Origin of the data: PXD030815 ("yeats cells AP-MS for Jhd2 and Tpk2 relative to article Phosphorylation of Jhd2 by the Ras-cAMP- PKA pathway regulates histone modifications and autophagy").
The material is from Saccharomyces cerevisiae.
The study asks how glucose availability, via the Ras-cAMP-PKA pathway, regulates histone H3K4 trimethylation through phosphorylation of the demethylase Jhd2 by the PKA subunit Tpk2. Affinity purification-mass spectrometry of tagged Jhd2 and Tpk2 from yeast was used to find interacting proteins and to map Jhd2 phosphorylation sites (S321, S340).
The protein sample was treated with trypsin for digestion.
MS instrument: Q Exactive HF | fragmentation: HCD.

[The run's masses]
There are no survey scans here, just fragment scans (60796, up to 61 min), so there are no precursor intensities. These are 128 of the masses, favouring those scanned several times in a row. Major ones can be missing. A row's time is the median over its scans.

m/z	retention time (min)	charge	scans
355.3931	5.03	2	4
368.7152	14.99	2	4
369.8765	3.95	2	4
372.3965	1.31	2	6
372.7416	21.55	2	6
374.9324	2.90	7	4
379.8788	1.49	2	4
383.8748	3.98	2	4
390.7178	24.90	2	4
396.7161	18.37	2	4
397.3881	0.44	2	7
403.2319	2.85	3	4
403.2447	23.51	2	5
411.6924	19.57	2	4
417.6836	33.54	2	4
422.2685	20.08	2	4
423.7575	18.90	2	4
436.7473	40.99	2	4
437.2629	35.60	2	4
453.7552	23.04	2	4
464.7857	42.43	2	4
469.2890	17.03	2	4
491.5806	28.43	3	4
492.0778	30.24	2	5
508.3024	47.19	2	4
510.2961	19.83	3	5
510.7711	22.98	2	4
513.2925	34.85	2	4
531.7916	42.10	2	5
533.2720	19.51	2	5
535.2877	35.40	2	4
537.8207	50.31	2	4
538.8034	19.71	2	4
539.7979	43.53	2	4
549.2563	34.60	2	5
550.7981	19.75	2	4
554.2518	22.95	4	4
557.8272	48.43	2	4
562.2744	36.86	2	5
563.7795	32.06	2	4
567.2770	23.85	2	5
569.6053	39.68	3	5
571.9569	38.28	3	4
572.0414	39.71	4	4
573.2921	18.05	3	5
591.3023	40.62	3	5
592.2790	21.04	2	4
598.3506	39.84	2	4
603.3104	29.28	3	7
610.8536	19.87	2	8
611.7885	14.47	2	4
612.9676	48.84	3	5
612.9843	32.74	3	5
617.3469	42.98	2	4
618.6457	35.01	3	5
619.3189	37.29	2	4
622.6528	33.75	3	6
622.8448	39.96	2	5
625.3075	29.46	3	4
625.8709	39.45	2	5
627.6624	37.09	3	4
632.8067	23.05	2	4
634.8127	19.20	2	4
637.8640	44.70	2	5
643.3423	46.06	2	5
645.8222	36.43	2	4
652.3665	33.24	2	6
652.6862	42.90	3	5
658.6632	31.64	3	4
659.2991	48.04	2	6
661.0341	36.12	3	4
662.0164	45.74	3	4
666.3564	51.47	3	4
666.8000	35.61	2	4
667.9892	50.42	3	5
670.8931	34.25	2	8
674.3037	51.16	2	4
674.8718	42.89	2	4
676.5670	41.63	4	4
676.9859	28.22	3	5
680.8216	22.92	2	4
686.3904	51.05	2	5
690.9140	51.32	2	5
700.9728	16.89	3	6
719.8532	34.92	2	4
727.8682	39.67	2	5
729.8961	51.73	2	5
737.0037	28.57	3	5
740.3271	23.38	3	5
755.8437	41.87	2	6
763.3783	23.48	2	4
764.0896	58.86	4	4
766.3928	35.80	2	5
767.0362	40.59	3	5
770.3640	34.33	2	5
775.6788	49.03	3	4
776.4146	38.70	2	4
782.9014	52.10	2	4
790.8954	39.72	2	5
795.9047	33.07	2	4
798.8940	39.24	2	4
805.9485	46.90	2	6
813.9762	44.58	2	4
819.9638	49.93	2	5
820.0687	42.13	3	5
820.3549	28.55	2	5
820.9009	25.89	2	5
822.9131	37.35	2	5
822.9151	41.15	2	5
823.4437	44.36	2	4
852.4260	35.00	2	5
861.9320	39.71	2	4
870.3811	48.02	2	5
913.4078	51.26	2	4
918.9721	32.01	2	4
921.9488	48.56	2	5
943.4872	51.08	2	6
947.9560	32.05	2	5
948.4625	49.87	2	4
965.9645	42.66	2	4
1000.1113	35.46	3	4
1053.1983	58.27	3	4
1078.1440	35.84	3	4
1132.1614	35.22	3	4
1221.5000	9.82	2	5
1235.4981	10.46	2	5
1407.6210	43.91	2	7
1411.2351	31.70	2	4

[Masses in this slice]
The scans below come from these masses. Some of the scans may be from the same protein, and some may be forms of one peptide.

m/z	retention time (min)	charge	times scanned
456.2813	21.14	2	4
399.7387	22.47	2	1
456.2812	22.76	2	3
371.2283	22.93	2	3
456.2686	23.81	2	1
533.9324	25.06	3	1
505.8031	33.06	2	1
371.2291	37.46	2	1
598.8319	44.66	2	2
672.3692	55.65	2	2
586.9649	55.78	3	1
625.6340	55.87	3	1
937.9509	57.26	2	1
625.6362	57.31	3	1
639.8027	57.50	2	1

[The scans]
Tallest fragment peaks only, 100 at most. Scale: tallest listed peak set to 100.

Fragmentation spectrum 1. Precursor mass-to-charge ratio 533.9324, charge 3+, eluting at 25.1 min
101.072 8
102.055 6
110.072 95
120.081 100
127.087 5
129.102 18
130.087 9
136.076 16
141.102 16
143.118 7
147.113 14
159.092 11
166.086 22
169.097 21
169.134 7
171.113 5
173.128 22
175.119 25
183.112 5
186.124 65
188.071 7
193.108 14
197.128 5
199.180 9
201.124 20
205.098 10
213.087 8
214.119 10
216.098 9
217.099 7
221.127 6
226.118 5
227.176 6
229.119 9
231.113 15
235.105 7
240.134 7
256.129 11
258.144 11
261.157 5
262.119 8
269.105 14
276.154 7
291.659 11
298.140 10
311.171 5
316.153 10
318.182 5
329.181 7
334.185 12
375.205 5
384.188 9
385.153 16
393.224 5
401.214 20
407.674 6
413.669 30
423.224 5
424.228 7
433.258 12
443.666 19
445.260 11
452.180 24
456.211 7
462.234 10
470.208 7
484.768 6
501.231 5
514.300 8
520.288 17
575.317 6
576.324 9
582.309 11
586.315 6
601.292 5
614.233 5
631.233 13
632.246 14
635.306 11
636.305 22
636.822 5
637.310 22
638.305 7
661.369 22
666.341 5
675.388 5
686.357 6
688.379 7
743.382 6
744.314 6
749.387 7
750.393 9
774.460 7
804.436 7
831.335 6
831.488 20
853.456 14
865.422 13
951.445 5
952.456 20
Best candidate: HMFSEHGLFIPER - 90%
Identified fragments:
| m/z | ion |
|---|---|
| 175.119 | y1 |
| 401.214 | y3 |
| 514.300 | y4 |
| 661.369 | y5 |
| 774.460 | y6 |
| 831.488 | y7 |
| 484.768 | y8++ |
| 666.341 | y11++ |
| 269.105 | b2 |
| 632.246 | b5 |
| 385.153 | b6++ |
| 413.669 | b7++ |
| 470.208 | b8++ |
| 384.188 | y3-NH3 |
| 614.233 | b5-H2O |
| 318.182 | internal GLF |
| 102.055 | E immonium |
| 110.072 | H immonium |
| 120.081 | F immonium |

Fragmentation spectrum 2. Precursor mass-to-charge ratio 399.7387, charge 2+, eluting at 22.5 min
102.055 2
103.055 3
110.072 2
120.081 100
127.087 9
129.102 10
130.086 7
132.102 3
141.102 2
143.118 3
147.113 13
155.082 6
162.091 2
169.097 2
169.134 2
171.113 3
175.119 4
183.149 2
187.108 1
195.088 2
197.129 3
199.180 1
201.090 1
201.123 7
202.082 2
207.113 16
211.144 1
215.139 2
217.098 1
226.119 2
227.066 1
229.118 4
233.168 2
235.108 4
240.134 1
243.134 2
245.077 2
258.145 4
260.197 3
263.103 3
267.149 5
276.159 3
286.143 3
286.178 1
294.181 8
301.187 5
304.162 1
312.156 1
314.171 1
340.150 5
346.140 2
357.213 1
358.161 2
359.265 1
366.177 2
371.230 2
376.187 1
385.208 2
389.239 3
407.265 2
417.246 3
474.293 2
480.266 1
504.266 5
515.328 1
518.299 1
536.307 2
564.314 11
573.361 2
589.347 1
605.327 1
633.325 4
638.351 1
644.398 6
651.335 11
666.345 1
Best candidate: GPAVDVLK - 99%
Identified fragments:
| m/z | ion |
|---|---|
| 147.113 | y1 |
| 260.197 | y2 |
| 359.265 | y3 |
| 474.293 | y4 |
| 573.361 | y5 |
| 644.398 | y6 |
| 371.230 | y7++ |
| 155.082 | b2 |
| 226.119 | b3 |
| 129.102 | y1-H2O |
| 130.086 | y1-NH3 |
| 127.087 | a2 |

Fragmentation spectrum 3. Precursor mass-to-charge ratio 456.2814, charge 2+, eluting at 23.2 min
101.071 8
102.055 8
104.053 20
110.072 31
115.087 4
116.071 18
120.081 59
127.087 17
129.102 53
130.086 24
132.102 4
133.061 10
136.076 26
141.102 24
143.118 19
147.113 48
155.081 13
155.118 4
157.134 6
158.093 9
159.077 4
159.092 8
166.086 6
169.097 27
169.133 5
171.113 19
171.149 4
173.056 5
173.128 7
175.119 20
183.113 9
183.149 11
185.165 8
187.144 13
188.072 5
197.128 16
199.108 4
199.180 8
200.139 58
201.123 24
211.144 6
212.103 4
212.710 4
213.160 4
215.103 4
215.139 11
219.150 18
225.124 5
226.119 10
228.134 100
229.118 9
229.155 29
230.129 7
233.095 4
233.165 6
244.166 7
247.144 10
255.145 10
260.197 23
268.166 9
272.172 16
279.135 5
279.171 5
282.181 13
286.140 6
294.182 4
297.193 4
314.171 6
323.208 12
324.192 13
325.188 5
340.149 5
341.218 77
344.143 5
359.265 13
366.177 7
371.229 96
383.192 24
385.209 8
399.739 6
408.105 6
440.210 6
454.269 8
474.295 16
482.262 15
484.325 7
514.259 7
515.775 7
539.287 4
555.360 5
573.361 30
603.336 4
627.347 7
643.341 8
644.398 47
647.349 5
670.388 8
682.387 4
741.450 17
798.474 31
Relative to scan 2, the neutral mass is about 113.09 Da heavier. The peaks in common include scan 2's y1, y2, y3, y4, y5, y6 and y7++. Moved by the same mass: that scan's b2 to 268.166 (b3 here).
Best candidate: LGPAVDVLK - 99%
Identified fragments:
| m/z | ion |
|---|---|
| 147.113 | y1 |
| 260.197 | y2 |
| 359.265 | y3 |
| 474.295 | y4 |
| 573.361 | y5 |
| 644.398 | y6 |
| 741.450 | y7 |
| 371.229 | y7++ |
| 798.474 | y8 |
| 399.739 | y8++ |
| 171.113 | b2 |
| 268.166 | b3 |
| 129.102 | y1-H2O |
| 130.086 | y1-NH3 |
| 143.118 | a2 |
| 226.119 | internal GPA |
| 286.140 | internal AVD |
| 314.171 | internal VDV |
| 325.188 | internal GPAV |
| 383.192 | internal PAVD |
| 385.209 | internal AVDV |
| 482.262 | internal PAVDV |

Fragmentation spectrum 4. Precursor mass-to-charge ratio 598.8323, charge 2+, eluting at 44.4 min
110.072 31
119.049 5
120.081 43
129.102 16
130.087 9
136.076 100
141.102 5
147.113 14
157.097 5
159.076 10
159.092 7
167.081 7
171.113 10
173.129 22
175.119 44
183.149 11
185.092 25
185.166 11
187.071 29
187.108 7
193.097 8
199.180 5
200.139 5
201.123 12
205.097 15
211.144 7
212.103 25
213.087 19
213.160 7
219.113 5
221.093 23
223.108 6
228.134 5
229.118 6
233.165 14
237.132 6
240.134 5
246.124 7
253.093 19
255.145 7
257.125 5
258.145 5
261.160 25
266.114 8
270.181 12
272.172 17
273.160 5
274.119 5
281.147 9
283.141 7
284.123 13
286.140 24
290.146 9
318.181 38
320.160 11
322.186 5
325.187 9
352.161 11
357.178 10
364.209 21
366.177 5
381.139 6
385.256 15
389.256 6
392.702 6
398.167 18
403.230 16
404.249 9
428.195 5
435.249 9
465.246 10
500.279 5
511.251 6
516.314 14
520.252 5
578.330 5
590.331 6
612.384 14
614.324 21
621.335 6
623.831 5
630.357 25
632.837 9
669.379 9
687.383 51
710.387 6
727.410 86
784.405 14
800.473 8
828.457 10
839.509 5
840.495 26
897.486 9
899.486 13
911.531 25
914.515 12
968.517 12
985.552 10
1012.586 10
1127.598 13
Best candidate: GEVALLNDLPR - 99%
Identified fragments:
| m/z | ion |
|---|---|
| 175.119 | y1 |
| 272.172 | y2 |
| 385.256 | y3 |
| 500.279 | y4 |
| 614.324 | y5 |
| 727.410 | y6 |
| 364.209 | y6++ |
| 840.495 | y7 |
| 911.531 | y8 |
| 187.071 | b2 |
| 286.140 | b3 |
| 357.178 | b4 |
| 255.145 | y2-NH3 |
| 710.387 | y6-NH3 |
| 159.076 | a2 |
| 258.145 | a3 |

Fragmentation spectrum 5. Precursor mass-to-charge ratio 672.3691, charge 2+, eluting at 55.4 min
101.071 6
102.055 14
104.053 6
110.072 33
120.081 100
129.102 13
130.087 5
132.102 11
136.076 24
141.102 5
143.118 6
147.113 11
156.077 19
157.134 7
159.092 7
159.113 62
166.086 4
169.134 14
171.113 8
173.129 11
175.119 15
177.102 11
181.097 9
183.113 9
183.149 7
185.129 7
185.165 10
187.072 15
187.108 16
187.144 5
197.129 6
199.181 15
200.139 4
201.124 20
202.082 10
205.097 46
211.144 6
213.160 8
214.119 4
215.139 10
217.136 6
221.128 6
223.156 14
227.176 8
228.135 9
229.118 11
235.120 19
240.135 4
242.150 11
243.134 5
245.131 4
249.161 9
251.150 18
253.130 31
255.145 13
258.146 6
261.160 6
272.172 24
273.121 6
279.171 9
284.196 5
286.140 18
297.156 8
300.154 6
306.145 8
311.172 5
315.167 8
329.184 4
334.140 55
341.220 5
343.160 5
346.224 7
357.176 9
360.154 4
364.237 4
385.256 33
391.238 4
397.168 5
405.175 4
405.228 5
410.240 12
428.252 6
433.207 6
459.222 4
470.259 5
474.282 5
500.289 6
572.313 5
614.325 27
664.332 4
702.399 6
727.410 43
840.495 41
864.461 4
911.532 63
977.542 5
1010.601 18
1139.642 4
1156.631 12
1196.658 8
Compared with scan 4, the neutral mass is about 147.07 Da heavier. Recurring here: scan 4's y1, y2, y3, y5, y6, y7 and y8. Moved by the same mass: that scan's b2 to 334.140 (b3 here), b3 to 433.207 (b4 here).
Best candidate: FGEVALLNDLPR - 99%
Identified fragments:
| m/z | ion |
|---|---|
| 175.119 | y1 |
| 272.172 | y2 |
| 385.256 | y3 |
| 614.325 | y5 |
| 727.410 | y6 |
| 840.495 | y7 |
| 911.532 | y8 |
| 1010.601 | y9 |
| 1139.642 | y10 |
| 1196.658 | y11 |
| 205.097 | b2 |
| 334.140 | b3 |
| 433.207 | b4 |
| 255.145 | y2-NH3 |
| 177.102 | a2 |
| 306.145 | a3 |
| 143.118 | internal VA-CO |
| 157.134 | internal AL-CO |
| 171.113 | internal VA |
| 183.149 | internal LP-CO |
| 185.129 | internal AL |
| 187.072 | internal GE |
| 199.181 | internal LL-CO |
| 200.139 | internal LN-CO |
| 201.124 | internal EV-CO |
| 211.144 | internal LP |
| 227.176 | internal LL |
| 228.135 | internal LN |
| 229.118 | internal EV |
| 284.196 | internal VAL |
| 286.140 | internal GEV |
| 300.154 | internal EVA |
| 341.220 | internal LLN |
| 343.160 | internal LND |
| 357.176 | internal GEVA |
| 102.055 | E immonium |
| 120.081 | F immonium |

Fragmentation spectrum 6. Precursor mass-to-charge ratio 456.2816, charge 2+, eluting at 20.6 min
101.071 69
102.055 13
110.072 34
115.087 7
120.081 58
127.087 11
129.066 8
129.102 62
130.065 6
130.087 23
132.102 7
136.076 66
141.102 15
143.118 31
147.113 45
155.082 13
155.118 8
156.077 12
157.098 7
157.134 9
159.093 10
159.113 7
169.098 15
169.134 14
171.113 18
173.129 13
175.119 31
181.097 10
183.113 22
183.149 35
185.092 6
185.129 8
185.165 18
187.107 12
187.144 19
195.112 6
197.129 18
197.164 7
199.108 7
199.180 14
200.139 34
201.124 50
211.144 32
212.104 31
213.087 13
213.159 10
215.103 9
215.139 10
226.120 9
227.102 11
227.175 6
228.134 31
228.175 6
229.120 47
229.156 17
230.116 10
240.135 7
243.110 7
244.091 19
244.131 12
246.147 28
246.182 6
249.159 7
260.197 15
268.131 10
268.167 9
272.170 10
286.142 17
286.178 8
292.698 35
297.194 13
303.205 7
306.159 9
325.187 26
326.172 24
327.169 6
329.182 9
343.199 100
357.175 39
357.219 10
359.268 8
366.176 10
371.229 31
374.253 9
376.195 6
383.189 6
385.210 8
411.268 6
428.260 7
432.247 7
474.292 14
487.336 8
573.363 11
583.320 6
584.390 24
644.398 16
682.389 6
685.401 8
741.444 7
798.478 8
The same precursor as scan 3, but 3 min earlier. Shared peaks include that scan's y2, y3, y4, y5, y6, y7, y7++ and y8.
Best candidate: LGPAVDVLK - 90%
Identified fragments:
| m/z | ion |
|---|---|
| 147.113 | y1 |
| 260.197 | y2 |
| 359.268 | y3 |
| 474.292 | y4 |
| 573.363 | y5 |
| 644.398 | y6 |
| 741.444 | y7 |
| 371.229 | y7++ |
| 798.478 | y8 |
| 171.113 | b2 |
| 268.167 | b3 |
| 129.102 | y1-H2O |
| 130.087 | y1-NH3 |
| 143.118 | a2 |

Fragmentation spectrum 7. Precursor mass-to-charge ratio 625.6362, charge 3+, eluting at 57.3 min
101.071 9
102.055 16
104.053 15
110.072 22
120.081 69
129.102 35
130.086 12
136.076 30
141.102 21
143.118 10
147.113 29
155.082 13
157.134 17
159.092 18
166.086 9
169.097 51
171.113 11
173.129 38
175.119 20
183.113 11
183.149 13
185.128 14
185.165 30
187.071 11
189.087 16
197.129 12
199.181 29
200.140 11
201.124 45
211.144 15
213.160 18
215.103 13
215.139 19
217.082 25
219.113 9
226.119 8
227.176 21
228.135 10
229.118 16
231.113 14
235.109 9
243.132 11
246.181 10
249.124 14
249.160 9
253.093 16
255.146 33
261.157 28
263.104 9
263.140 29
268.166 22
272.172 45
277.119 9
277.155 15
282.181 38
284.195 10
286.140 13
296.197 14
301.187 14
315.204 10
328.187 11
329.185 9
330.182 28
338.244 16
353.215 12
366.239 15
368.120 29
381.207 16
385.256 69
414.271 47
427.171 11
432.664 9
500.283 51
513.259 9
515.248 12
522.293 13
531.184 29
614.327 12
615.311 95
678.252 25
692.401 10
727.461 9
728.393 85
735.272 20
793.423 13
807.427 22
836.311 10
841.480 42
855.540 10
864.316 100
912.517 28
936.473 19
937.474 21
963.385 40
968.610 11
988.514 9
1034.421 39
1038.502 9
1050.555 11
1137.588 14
Relative to scan 5, the neutral mass is about 531.16 Da heavier. The peaks in common include scan 5's y1, y2 and y3.
Best candidate: DHDYFGEVALLN(deam)DLPR - 99%
Identified fragments:
| m/z | ion |
|---|---|
| 175.119 | y1 |
| 272.172 | y2 |
| 385.256 | y3 |
| 500.283 | y4 |
| 615.311 | y5 |
| 728.393 | y6 |
| 841.480 | y7 |
| 912.517 | y8 |
| 253.093 | b2 |
| 368.120 | b3 |
| 531.184 | b4 |
| 678.252 | b5 |
| 735.272 | b6 |
| 864.316 | b7 |
| 432.664 | b7++ |
| 963.385 | b8 |
| 1034.421 | b9 |
| 255.146 | y2-NH3 |
| 143.118 | internal VA-CO |
| 157.134 | internal AL-CO |
| 171.113 | internal VA |
| 183.149 | internal LP-CO |
| 185.128 | internal AL |
| 187.071 | internal GE |
| 199.181 | internal LL-CO |
| 201.124 | internal EV-CO |
| 211.144 | internal LP |
| 227.176 | internal LL |
| 229.118 | internal EV |
| 284.195 | internal VAL |
| 286.140 | internal GEV |
| 102.055 | E immonium |
| 110.072 | H immonium |
| 120.081 | F immonium |
| 136.076 | Y immonium |

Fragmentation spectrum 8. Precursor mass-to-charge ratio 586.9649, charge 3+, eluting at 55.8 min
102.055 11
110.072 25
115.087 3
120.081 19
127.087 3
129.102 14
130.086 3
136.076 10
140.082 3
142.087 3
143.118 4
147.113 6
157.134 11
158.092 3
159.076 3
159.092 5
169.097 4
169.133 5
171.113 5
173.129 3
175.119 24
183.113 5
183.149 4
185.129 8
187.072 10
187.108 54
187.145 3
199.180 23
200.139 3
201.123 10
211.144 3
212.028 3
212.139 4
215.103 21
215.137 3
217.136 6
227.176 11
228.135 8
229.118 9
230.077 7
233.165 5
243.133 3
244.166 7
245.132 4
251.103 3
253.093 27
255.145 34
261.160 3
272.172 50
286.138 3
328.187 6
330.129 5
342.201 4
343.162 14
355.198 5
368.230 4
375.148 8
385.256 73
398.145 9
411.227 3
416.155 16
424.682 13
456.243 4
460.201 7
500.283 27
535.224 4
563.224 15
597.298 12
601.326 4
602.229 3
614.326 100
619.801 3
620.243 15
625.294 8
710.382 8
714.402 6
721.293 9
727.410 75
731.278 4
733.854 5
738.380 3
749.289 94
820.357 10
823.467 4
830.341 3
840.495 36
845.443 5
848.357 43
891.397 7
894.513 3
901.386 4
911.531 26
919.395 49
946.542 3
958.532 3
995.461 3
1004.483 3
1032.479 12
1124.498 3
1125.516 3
Compared with scan 5, this peptide measures about 415.15 Da heavier. Recurring here: scan 5's y1, y2, y3, y5, y6, y7 and y8. Shifted by that mass: scan 5's b2 to 620.243 (b5 here), b3 to 749.289 (b6 here), b4 to 848.357 (b7 here).
Best candidate: HDYFGEVALLNDLPR - 99%
Identified fragments:
| m/z | ion |
|---|---|
| 175.119 | y1 |
| 272.172 | y2 |
| 385.256 | y3 |
| 500.283 | y4 |
| 614.326 | y5 |
| 727.410 | y6 |
| 840.495 | y7 |
| 911.531 | y8 |
| 253.093 | b2 |
| 416.155 | b3 |
| 563.224 | b4 |
| 620.243 | b5 |
| 749.289 | b6 |
| 375.148 | b6++ |
| 848.357 | b7 |
| 424.682 | b7++ |
| 919.395 | b8 |
| 460.201 | b8++ |
| 1032.479 | b9 |
| 158.092 | y1-NH3 |
| 255.145 | y2-NH3 |
| 368.230 | y3-NH3 |
| 597.298 | y5-NH3 |
| 710.382 | y6-NH3 |
| 823.467 | y7-NH3 |
| 398.145 | b3-H2O |
| 731.278 | b6-H2O |
| 830.341 | b7-H2O |
| 901.386 | b8-H2O |
| 721.293 | a6 |
| 820.357 | a7 |
| 891.397 | a8 |
| 1004.483 | a9 |
| 143.118 | internal VA-CO |
| 157.134 | internal AL-CO |
| 159.076 | internal GE-CO |
| 171.113 | internal VA |
| 183.149 | internal LP-CO |
| 185.129 | internal AL |
| 187.072 | internal GE |
| 199.180 | internal LL-CO |
| 200.139 | internal LN-CO |
| 201.123 | internal EV-CO |
| 211.144 | internal LP |
| 227.176 | internal LL |
| 228.135 | internal LN |
| 229.118 | internal EV |
| 230.077 | internal ND |
| 286.138 | internal GEV |
| 343.162 | internal LND |
| 456.243 | internal LLND |
| 102.055 | E immonium |
| 110.072 | H immonium |
| 120.081 | F immonium |
| 136.076 | Y immonium |

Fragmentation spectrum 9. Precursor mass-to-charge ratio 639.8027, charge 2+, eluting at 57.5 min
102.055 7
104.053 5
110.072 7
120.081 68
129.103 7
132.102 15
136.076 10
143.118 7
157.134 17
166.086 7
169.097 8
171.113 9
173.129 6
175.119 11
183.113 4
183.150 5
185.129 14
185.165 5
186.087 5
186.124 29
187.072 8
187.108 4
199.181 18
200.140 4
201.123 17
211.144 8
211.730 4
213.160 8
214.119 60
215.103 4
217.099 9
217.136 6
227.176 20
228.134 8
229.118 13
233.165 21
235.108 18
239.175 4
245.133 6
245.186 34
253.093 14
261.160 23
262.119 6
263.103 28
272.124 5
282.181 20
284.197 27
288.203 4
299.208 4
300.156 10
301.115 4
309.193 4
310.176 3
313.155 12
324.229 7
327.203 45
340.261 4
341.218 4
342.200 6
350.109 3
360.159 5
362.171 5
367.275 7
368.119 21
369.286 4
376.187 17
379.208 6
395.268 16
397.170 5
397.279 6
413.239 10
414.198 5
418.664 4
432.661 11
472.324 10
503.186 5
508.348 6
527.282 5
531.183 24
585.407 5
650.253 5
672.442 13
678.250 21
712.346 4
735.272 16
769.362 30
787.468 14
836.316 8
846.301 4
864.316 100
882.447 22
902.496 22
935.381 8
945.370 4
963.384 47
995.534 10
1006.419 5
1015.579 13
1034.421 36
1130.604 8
Relative to scan 7, the neutral mass is about 596.30 Da lighter. The peaks in common include that scan's b3, b4, b5, b6, b7, b7++, b8 and b9. Moved by the same mass: that scan's y6 to 132.102 (y1 here), y7 to 245.186 (y2 here).
Best candidate: DHDYFGEVALL - 99%
Identified fragments:
| m/z | ion |
|---|---|
| 132.102 | y1 |
| 245.186 | y2 |
| 253.093 | b2 |
| 368.119 | b3 |
| 531.183 | b4 |
| 678.250 | b5 |
| 735.272 | b6 |
| 864.316 | b7 |
| 432.661 | b7++ |
| 963.384 | b8 |
| 1034.421 | b9 |
| 227.176 | y2-H2O |
| 397.279 | y4-H2O |
| 350.109 | b3-H2O |
| 846.301 | b7-H2O |
| 945.370 | b8-H2O |
| 503.186 | a4 |
| 650.253 | a5 |
| 836.316 | a7 |
| 1006.419 | a9 |
| 284.197 | internal VAL |
| 300.156 | internal EVA |
| 413.239 | internal EVAL |
| 102.055 | E immonium |
| 110.072 | H immonium |
| 120.081 | F immonium |
| 136.076 | Y immonium |

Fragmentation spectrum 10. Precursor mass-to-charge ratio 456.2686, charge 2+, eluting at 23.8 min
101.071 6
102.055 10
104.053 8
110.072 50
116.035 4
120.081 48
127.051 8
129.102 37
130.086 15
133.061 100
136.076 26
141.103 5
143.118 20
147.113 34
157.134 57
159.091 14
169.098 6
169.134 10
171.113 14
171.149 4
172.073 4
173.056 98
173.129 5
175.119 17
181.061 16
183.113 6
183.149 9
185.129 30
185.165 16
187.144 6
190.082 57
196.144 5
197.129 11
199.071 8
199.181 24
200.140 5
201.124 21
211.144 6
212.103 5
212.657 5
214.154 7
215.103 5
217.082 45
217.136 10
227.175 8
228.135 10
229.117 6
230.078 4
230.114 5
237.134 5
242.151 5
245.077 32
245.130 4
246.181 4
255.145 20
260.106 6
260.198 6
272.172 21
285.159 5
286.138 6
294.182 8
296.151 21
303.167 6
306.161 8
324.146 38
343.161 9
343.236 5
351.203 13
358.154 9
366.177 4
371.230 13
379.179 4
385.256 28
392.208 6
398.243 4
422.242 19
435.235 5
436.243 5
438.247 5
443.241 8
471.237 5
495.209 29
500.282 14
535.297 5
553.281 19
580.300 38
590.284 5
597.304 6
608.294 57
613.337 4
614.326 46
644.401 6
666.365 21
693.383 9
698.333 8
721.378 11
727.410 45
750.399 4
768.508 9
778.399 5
Against scan 4, the neutral mass is about 285.13 Da lighter. The peaks in common include scan 4's y1, y2, y3, y4, y5 and y6.
Best candidate: ALLNDLPR - 99%
Identified fragments:
| m/z | ion |
|---|---|
| 175.119 | y1 |
| 272.172 | y2 |
| 385.256 | y3 |
| 500.282 | y4 |
| 614.326 | y5 |
| 727.410 | y6 |
| 185.129 | b2 |
| 255.145 | y2-NH3 |
| 597.304 | y5-NH3 |
| 157.134 | a2 |

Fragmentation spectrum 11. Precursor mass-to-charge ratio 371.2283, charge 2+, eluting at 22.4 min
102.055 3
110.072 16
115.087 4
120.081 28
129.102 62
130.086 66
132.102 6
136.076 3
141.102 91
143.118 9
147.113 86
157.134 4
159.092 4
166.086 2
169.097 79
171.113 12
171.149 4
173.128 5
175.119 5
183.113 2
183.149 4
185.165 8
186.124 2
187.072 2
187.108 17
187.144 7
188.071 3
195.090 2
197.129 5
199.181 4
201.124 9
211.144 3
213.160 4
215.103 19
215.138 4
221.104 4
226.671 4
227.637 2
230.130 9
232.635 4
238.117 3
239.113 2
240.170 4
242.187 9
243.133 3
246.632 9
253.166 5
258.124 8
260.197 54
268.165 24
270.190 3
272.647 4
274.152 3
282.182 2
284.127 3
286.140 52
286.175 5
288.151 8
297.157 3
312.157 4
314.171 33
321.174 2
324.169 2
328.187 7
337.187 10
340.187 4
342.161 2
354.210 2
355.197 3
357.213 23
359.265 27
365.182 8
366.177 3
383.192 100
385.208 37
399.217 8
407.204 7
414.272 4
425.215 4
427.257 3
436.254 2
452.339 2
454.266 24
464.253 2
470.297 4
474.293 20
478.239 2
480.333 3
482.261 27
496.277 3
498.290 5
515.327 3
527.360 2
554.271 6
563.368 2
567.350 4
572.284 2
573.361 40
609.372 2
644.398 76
Relative to scan 2, the neutral mass is about 57.02 Da lighter. Recurring here: scan 2's y1, y2, y3, y4, y5 and y6. Moved by the same mass: scan 2's b3 to 169.097 (b2 here).
Best candidate: PAVDVLK - 99%
Identified fragments:
| m/z | ion |
|---|---|
| 147.113 | y1 |
| 260.197 | y2 |
| 359.265 | y3 |
| 474.293 | y4 |
| 573.361 | y5 |
| 644.398 | y6 |
| 169.097 | b2 |
| 268.165 | b3 |
| 383.192 | b4 |
| 482.261 | b5 |
| 129.102 | y1-H2O |
| 130.086 | y1-NH3 |
| 242.187 | y2-H2O |
| 365.182 | b4-H2O |
| 464.253 | b5-H2O |
| 141.102 | a2 |
| 240.170 | a3 |
| 355.197 | a4 |
| 454.266 | a5 |
| 143.118 | internal AV-CO |
| 171.113 | internal AV |
| 185.165 | internal VL-CO |
| 187.108 | internal VD-CO |
| 213.160 | internal VL |
| 215.103 | internal VD |
| 286.140 | internal AVD |
| 314.171 | internal VDV |
| 328.187 | internal DVL |
| 385.208 | internal AVDV |
| 427.257 | internal VDVL |

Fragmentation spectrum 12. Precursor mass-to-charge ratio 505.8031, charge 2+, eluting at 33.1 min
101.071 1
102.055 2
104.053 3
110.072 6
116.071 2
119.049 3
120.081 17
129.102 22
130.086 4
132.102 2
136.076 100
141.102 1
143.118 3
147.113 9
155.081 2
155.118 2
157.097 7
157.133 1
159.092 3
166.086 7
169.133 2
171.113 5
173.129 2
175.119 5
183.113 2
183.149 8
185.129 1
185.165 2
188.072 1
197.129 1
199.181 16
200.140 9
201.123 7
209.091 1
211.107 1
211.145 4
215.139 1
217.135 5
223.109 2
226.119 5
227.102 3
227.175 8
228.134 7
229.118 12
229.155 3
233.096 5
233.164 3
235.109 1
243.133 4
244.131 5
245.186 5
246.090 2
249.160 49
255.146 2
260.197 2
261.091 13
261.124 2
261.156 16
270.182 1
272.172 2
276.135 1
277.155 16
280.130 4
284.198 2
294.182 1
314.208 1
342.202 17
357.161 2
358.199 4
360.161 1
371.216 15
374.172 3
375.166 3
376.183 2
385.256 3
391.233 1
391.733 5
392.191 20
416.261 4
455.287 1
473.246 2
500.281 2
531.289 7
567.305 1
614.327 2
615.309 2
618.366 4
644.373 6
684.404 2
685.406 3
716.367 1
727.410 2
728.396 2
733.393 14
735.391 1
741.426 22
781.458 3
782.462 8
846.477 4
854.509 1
Against scan 10, this peptide measures about 99.07 Da heavier. Shared peaks include scan 10's y1, y2, y3, y4, y5 and y6. Shifted by that mass: that scan's b2 to 284.198 (b3 here).
Best candidate: VALLNDLPR - 90%
Identified fragments:
| m/z | ion |
|---|---|
| 175.119 | y1 |
| 272.172 | y2 |
| 385.256 | y3 |
| 500.281 | y4 |
| 614.327 | y5 |
| 727.410 | y6 |
| 171.113 | b2 |
| 284.198 | b3 |
| 255.146 | y2-NH3 |
| 143.118 | a2 |

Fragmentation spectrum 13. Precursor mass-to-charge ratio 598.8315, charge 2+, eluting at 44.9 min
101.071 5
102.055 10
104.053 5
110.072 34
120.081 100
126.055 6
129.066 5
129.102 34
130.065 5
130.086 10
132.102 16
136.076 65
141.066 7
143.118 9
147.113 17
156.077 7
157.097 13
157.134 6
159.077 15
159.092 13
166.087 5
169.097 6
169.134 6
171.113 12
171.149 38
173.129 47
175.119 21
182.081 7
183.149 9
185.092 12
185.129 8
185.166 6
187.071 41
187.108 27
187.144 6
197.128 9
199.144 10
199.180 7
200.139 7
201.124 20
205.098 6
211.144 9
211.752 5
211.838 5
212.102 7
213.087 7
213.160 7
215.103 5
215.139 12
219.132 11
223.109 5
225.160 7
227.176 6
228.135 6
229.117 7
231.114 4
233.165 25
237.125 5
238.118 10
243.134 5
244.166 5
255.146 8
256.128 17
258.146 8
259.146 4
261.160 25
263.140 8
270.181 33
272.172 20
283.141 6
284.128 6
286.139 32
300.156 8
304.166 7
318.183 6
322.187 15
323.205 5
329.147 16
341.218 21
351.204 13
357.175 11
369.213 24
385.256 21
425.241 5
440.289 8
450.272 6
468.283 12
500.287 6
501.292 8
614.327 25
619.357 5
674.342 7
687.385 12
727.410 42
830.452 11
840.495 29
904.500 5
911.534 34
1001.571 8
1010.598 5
Same precursor as scan 4 and at about the same time. Shared peaks include scan 4's y1, y2, y3, y4, y5, y6, y7 and y8.
Best candidate: GEVALLNDLPR - 90%
Identified fragments:
| m/z | ion |
|---|---|
| 175.119 | y1 |
| 272.172 | y2 |
| 385.256 | y3 |
| 500.287 | y4 |
| 614.327 | y5 |
| 727.410 | y6 |
| 840.495 | y7 |
| 911.534 | y8 |
| 1010.598 | y9 |
| 187.071 | b2 |
| 286.139 | b3 |
| 357.175 | b4 |
| 255.146 | y2-NH3 |
| 159.077 | a2 |
| 258.146 | a3 |
| 300.156 | internal EVA |
| 341.218 | internal LLN |
| 102.055 | E immonium |

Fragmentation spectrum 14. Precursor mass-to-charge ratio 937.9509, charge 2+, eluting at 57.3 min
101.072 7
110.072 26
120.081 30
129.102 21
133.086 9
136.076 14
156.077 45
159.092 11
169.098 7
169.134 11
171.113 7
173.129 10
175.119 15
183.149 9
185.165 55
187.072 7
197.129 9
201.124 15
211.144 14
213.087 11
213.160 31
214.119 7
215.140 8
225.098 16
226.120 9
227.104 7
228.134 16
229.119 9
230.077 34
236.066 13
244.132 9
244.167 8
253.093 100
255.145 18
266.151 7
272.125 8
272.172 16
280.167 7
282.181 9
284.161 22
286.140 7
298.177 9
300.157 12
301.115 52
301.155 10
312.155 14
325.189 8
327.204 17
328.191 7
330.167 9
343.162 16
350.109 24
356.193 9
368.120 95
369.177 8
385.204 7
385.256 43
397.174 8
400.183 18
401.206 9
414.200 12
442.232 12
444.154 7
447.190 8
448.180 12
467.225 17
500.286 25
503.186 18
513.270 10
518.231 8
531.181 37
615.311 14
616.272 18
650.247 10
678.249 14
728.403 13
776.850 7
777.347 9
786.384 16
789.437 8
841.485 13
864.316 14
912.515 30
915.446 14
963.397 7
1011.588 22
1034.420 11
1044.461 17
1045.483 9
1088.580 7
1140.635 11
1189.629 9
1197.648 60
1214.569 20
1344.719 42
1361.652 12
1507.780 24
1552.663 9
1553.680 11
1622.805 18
Same neutral mass as scan 7, in a different charge state and at about the same time. Shared peaks include that scan's b9, y1, y2, y3, y4, y5, y7 and y8.
Best candidate: DHDYFGEVALLN(deam)DLPR - 99%
Identified fragments:
| m/z | ion |
|---|---|
| 175.119 | y1 |
| 272.172 | y2 |
| 385.256 | y3 |
| 500.286 | y4 |
| 615.311 | y5 |
| 841.485 | y7 |
| 912.515 | y8 |
| 1011.588 | y9 |
| 1140.635 | y10 |
| 1197.648 | y11 |
| 1344.719 | y12 |
| 1507.780 | y13 |
| 1622.805 | y14 |
| 253.093 | b2 |
| 368.120 | b3 |
| 531.181 | b4 |
| 678.249 | b5 |
| 864.316 | b7 |
| 1034.420 | b9 |
| 255.145 | y2-NH3 |
| 350.109 | b3-H2O |
| 225.098 | a2 |
| 503.186 | a4 |
| 171.113 | internal VA |
| 183.149 | internal LP-CO |
| 187.072 | internal GE |
| 201.124 | internal EV-CO |
| 211.144 | internal LP |
| 229.119 | internal EV |
| 286.140 | internal GEV |
| 300.157 | internal EVA |
| 110.072 | H immonium |
| 120.081 | F immonium |
| 136.076 | Y immonium |

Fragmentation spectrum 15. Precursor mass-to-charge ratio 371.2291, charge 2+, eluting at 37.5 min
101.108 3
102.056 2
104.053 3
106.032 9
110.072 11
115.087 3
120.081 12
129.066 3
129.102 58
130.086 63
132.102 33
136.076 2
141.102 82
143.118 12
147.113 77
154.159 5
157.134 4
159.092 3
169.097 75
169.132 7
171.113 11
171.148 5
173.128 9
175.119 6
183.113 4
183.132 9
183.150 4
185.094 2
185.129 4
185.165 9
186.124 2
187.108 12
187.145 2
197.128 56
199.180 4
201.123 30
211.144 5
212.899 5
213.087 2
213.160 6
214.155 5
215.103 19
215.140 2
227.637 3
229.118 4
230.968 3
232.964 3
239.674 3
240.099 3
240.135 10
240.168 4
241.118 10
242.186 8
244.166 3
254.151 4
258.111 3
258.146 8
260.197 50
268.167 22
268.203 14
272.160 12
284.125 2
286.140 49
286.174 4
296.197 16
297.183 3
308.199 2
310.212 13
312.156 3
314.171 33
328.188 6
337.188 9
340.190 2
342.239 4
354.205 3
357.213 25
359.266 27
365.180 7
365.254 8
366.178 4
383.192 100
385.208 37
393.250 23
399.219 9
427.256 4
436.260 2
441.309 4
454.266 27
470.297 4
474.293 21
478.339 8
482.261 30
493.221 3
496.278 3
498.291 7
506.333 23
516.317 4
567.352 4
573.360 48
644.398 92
Same precursor as scan 11, but 15 min later. Recurring here: scan 11's b4, b5, y1, y2, y3, y4, y5 and y6.
Best candidate: PAVDVLK - 99%
Identified fragments:
| m/z | ion |
|---|---|
| 147.113 | y1 |
| 260.197 | y2 |
| 359.266 | y3 |
| 474.293 | y4 |
| 573.360 | y5 |
| 644.398 | y6 |
| 169.097 | b2 |
| 268.167 | b3 |
| 383.192 | b4 |
| 482.261 | b5 |
| 129.102 | y1-H2O |
| 130.086 | y1-NH3 |
| 242.186 | y2-H2O |
| 342.239 | y3-NH3 |
| 365.180 | b4-H2O |
| 141.102 | a2 |
| 240.168 | a3 |
| 454.266 | a5 |
| 143.118 | internal AV-CO |
| 171.113 | internal AV |
| 185.165 | internal VL-CO |
| 187.108 | internal VD-CO |
| 213.160 | internal VL |
| 215.103 | internal VD |
| 286.140 | internal AVD |
| 314.171 | internal VDV |
| 328.188 | internal DVL |
| 385.208 | internal AVDV |
| 427.256 | internal VDVL |
| 101.108 | K immonium |

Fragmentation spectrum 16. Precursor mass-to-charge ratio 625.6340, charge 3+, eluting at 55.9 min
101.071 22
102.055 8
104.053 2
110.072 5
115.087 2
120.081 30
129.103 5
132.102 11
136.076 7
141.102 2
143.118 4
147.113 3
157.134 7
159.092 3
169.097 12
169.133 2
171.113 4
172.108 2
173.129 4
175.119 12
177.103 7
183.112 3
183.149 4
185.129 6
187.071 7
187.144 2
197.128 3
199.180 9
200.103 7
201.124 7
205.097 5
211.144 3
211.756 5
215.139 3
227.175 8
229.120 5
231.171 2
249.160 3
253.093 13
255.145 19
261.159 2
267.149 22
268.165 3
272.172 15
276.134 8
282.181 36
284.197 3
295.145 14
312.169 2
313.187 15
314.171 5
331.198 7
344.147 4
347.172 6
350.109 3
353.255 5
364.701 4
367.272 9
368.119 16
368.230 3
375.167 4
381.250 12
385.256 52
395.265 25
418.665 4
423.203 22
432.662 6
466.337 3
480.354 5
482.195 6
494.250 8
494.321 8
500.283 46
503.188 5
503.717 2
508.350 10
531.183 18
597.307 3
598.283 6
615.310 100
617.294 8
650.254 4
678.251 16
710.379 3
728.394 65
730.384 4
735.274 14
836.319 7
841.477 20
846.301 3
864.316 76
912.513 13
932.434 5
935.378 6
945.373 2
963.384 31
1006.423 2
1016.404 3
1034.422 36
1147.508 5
Same precursor as scan 7. Recurring here: that scan's y1, y2, y3, y4, y5, y6, y7 and y8.
Best candidate: DHDYFGEVALLN(deam)DLPR - 99%
Identified fragments:
| m/z | ion |
|---|---|
| 175.119 | y1 |
| 272.172 | y2 |
| 385.256 | y3 |
| 500.283 | y4 |
| 615.310 | y5 |
| 728.394 | y6 |
| 364.701 | y6++ |
| 841.477 | y7 |
| 912.513 | y8 |
| 253.093 | b2 |
| 368.119 | b3 |
| 531.183 | b4 |
| 678.251 | b5 |
| 735.274 | b6 |
| 864.316 | b7 |
| 432.662 | b7++ |
| 963.384 | b8 |
| 482.195 | b8++ |
| 1034.422 | b9 |
| 1147.508 | b10 |
| 255.145 | y2-NH3 |
| 368.230 | y3-NH3 |
| 598.283 | y5-NH3 |
| 710.379 | y6-H2O |
| 350.109 | b3-H2O |
| 846.301 | b7-H2O |
| 945.373 | b8-H2O |
| 1016.404 | b9-H2O |
| 503.188 | a4 |
| 650.254 | a5 |
| 836.319 | a7 |
| 1006.423 | a9 |
| 143.118 | internal VA-CO |
| 157.134 | internal AL-CO |
| 171.113 | internal VA |
| 177.103 | internal FG-CO |
| 183.149 | internal LP-CO |
| 185.129 | internal AL |
| 187.071 | internal GE |
| 199.180 | internal LL-CO |
| 201.124 | internal EV-CO |
| 205.097 | internal FG |
| 211.144 | internal LP |
| 227.175 | internal LL |
| 229.120 | internal EV |
| 284.197 | internal VAL |
| 344.147 | internal LN(deam)D |
| 102.055 | E immonium |
| 110.072 | H immonium |
| 120.081 | F immonium |
| 136.076 | Y immonium |

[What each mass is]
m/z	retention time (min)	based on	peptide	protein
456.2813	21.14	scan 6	LGPAVDVLK	BCY1
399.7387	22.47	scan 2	GPAVDVLK	BCY1
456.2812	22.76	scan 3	LGPAVDVLK	BCY1
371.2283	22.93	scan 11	PAVDVLK	BCY1
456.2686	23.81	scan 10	ALLNDLPR	BCY1
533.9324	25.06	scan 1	HMFSEHGLFIPER	REH1
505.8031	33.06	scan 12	VALLNDLPR	BCY1
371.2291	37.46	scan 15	PAVDVLK	BCY1
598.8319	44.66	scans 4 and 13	GEVALLNDLPR	BCY1
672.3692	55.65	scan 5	FGEVALLNDLPR	BCY1
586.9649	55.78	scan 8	HDYFGEVALLNDLPR	BCY1
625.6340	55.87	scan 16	DHDYFGEVALLN(deam)DLPR	BCY1
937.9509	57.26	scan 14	DHDYFGEVALLN(deam)DLPR	BCY1
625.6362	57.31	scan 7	DHDYFGEVALLN(deam)DLPR	BCY1
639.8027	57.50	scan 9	DHDYFGEVALL	BCY1

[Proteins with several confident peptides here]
- Scans 2, 3, 4, 5, 6, 7, 8, 9, 10, 11, 12, 13, 14, 15 and 16: 10 peptides of cAMP-dependent protein kinase regulatory subunit (BCY1, P07278). These scans cover residues 362-377 and 401-409 of its 416 residues.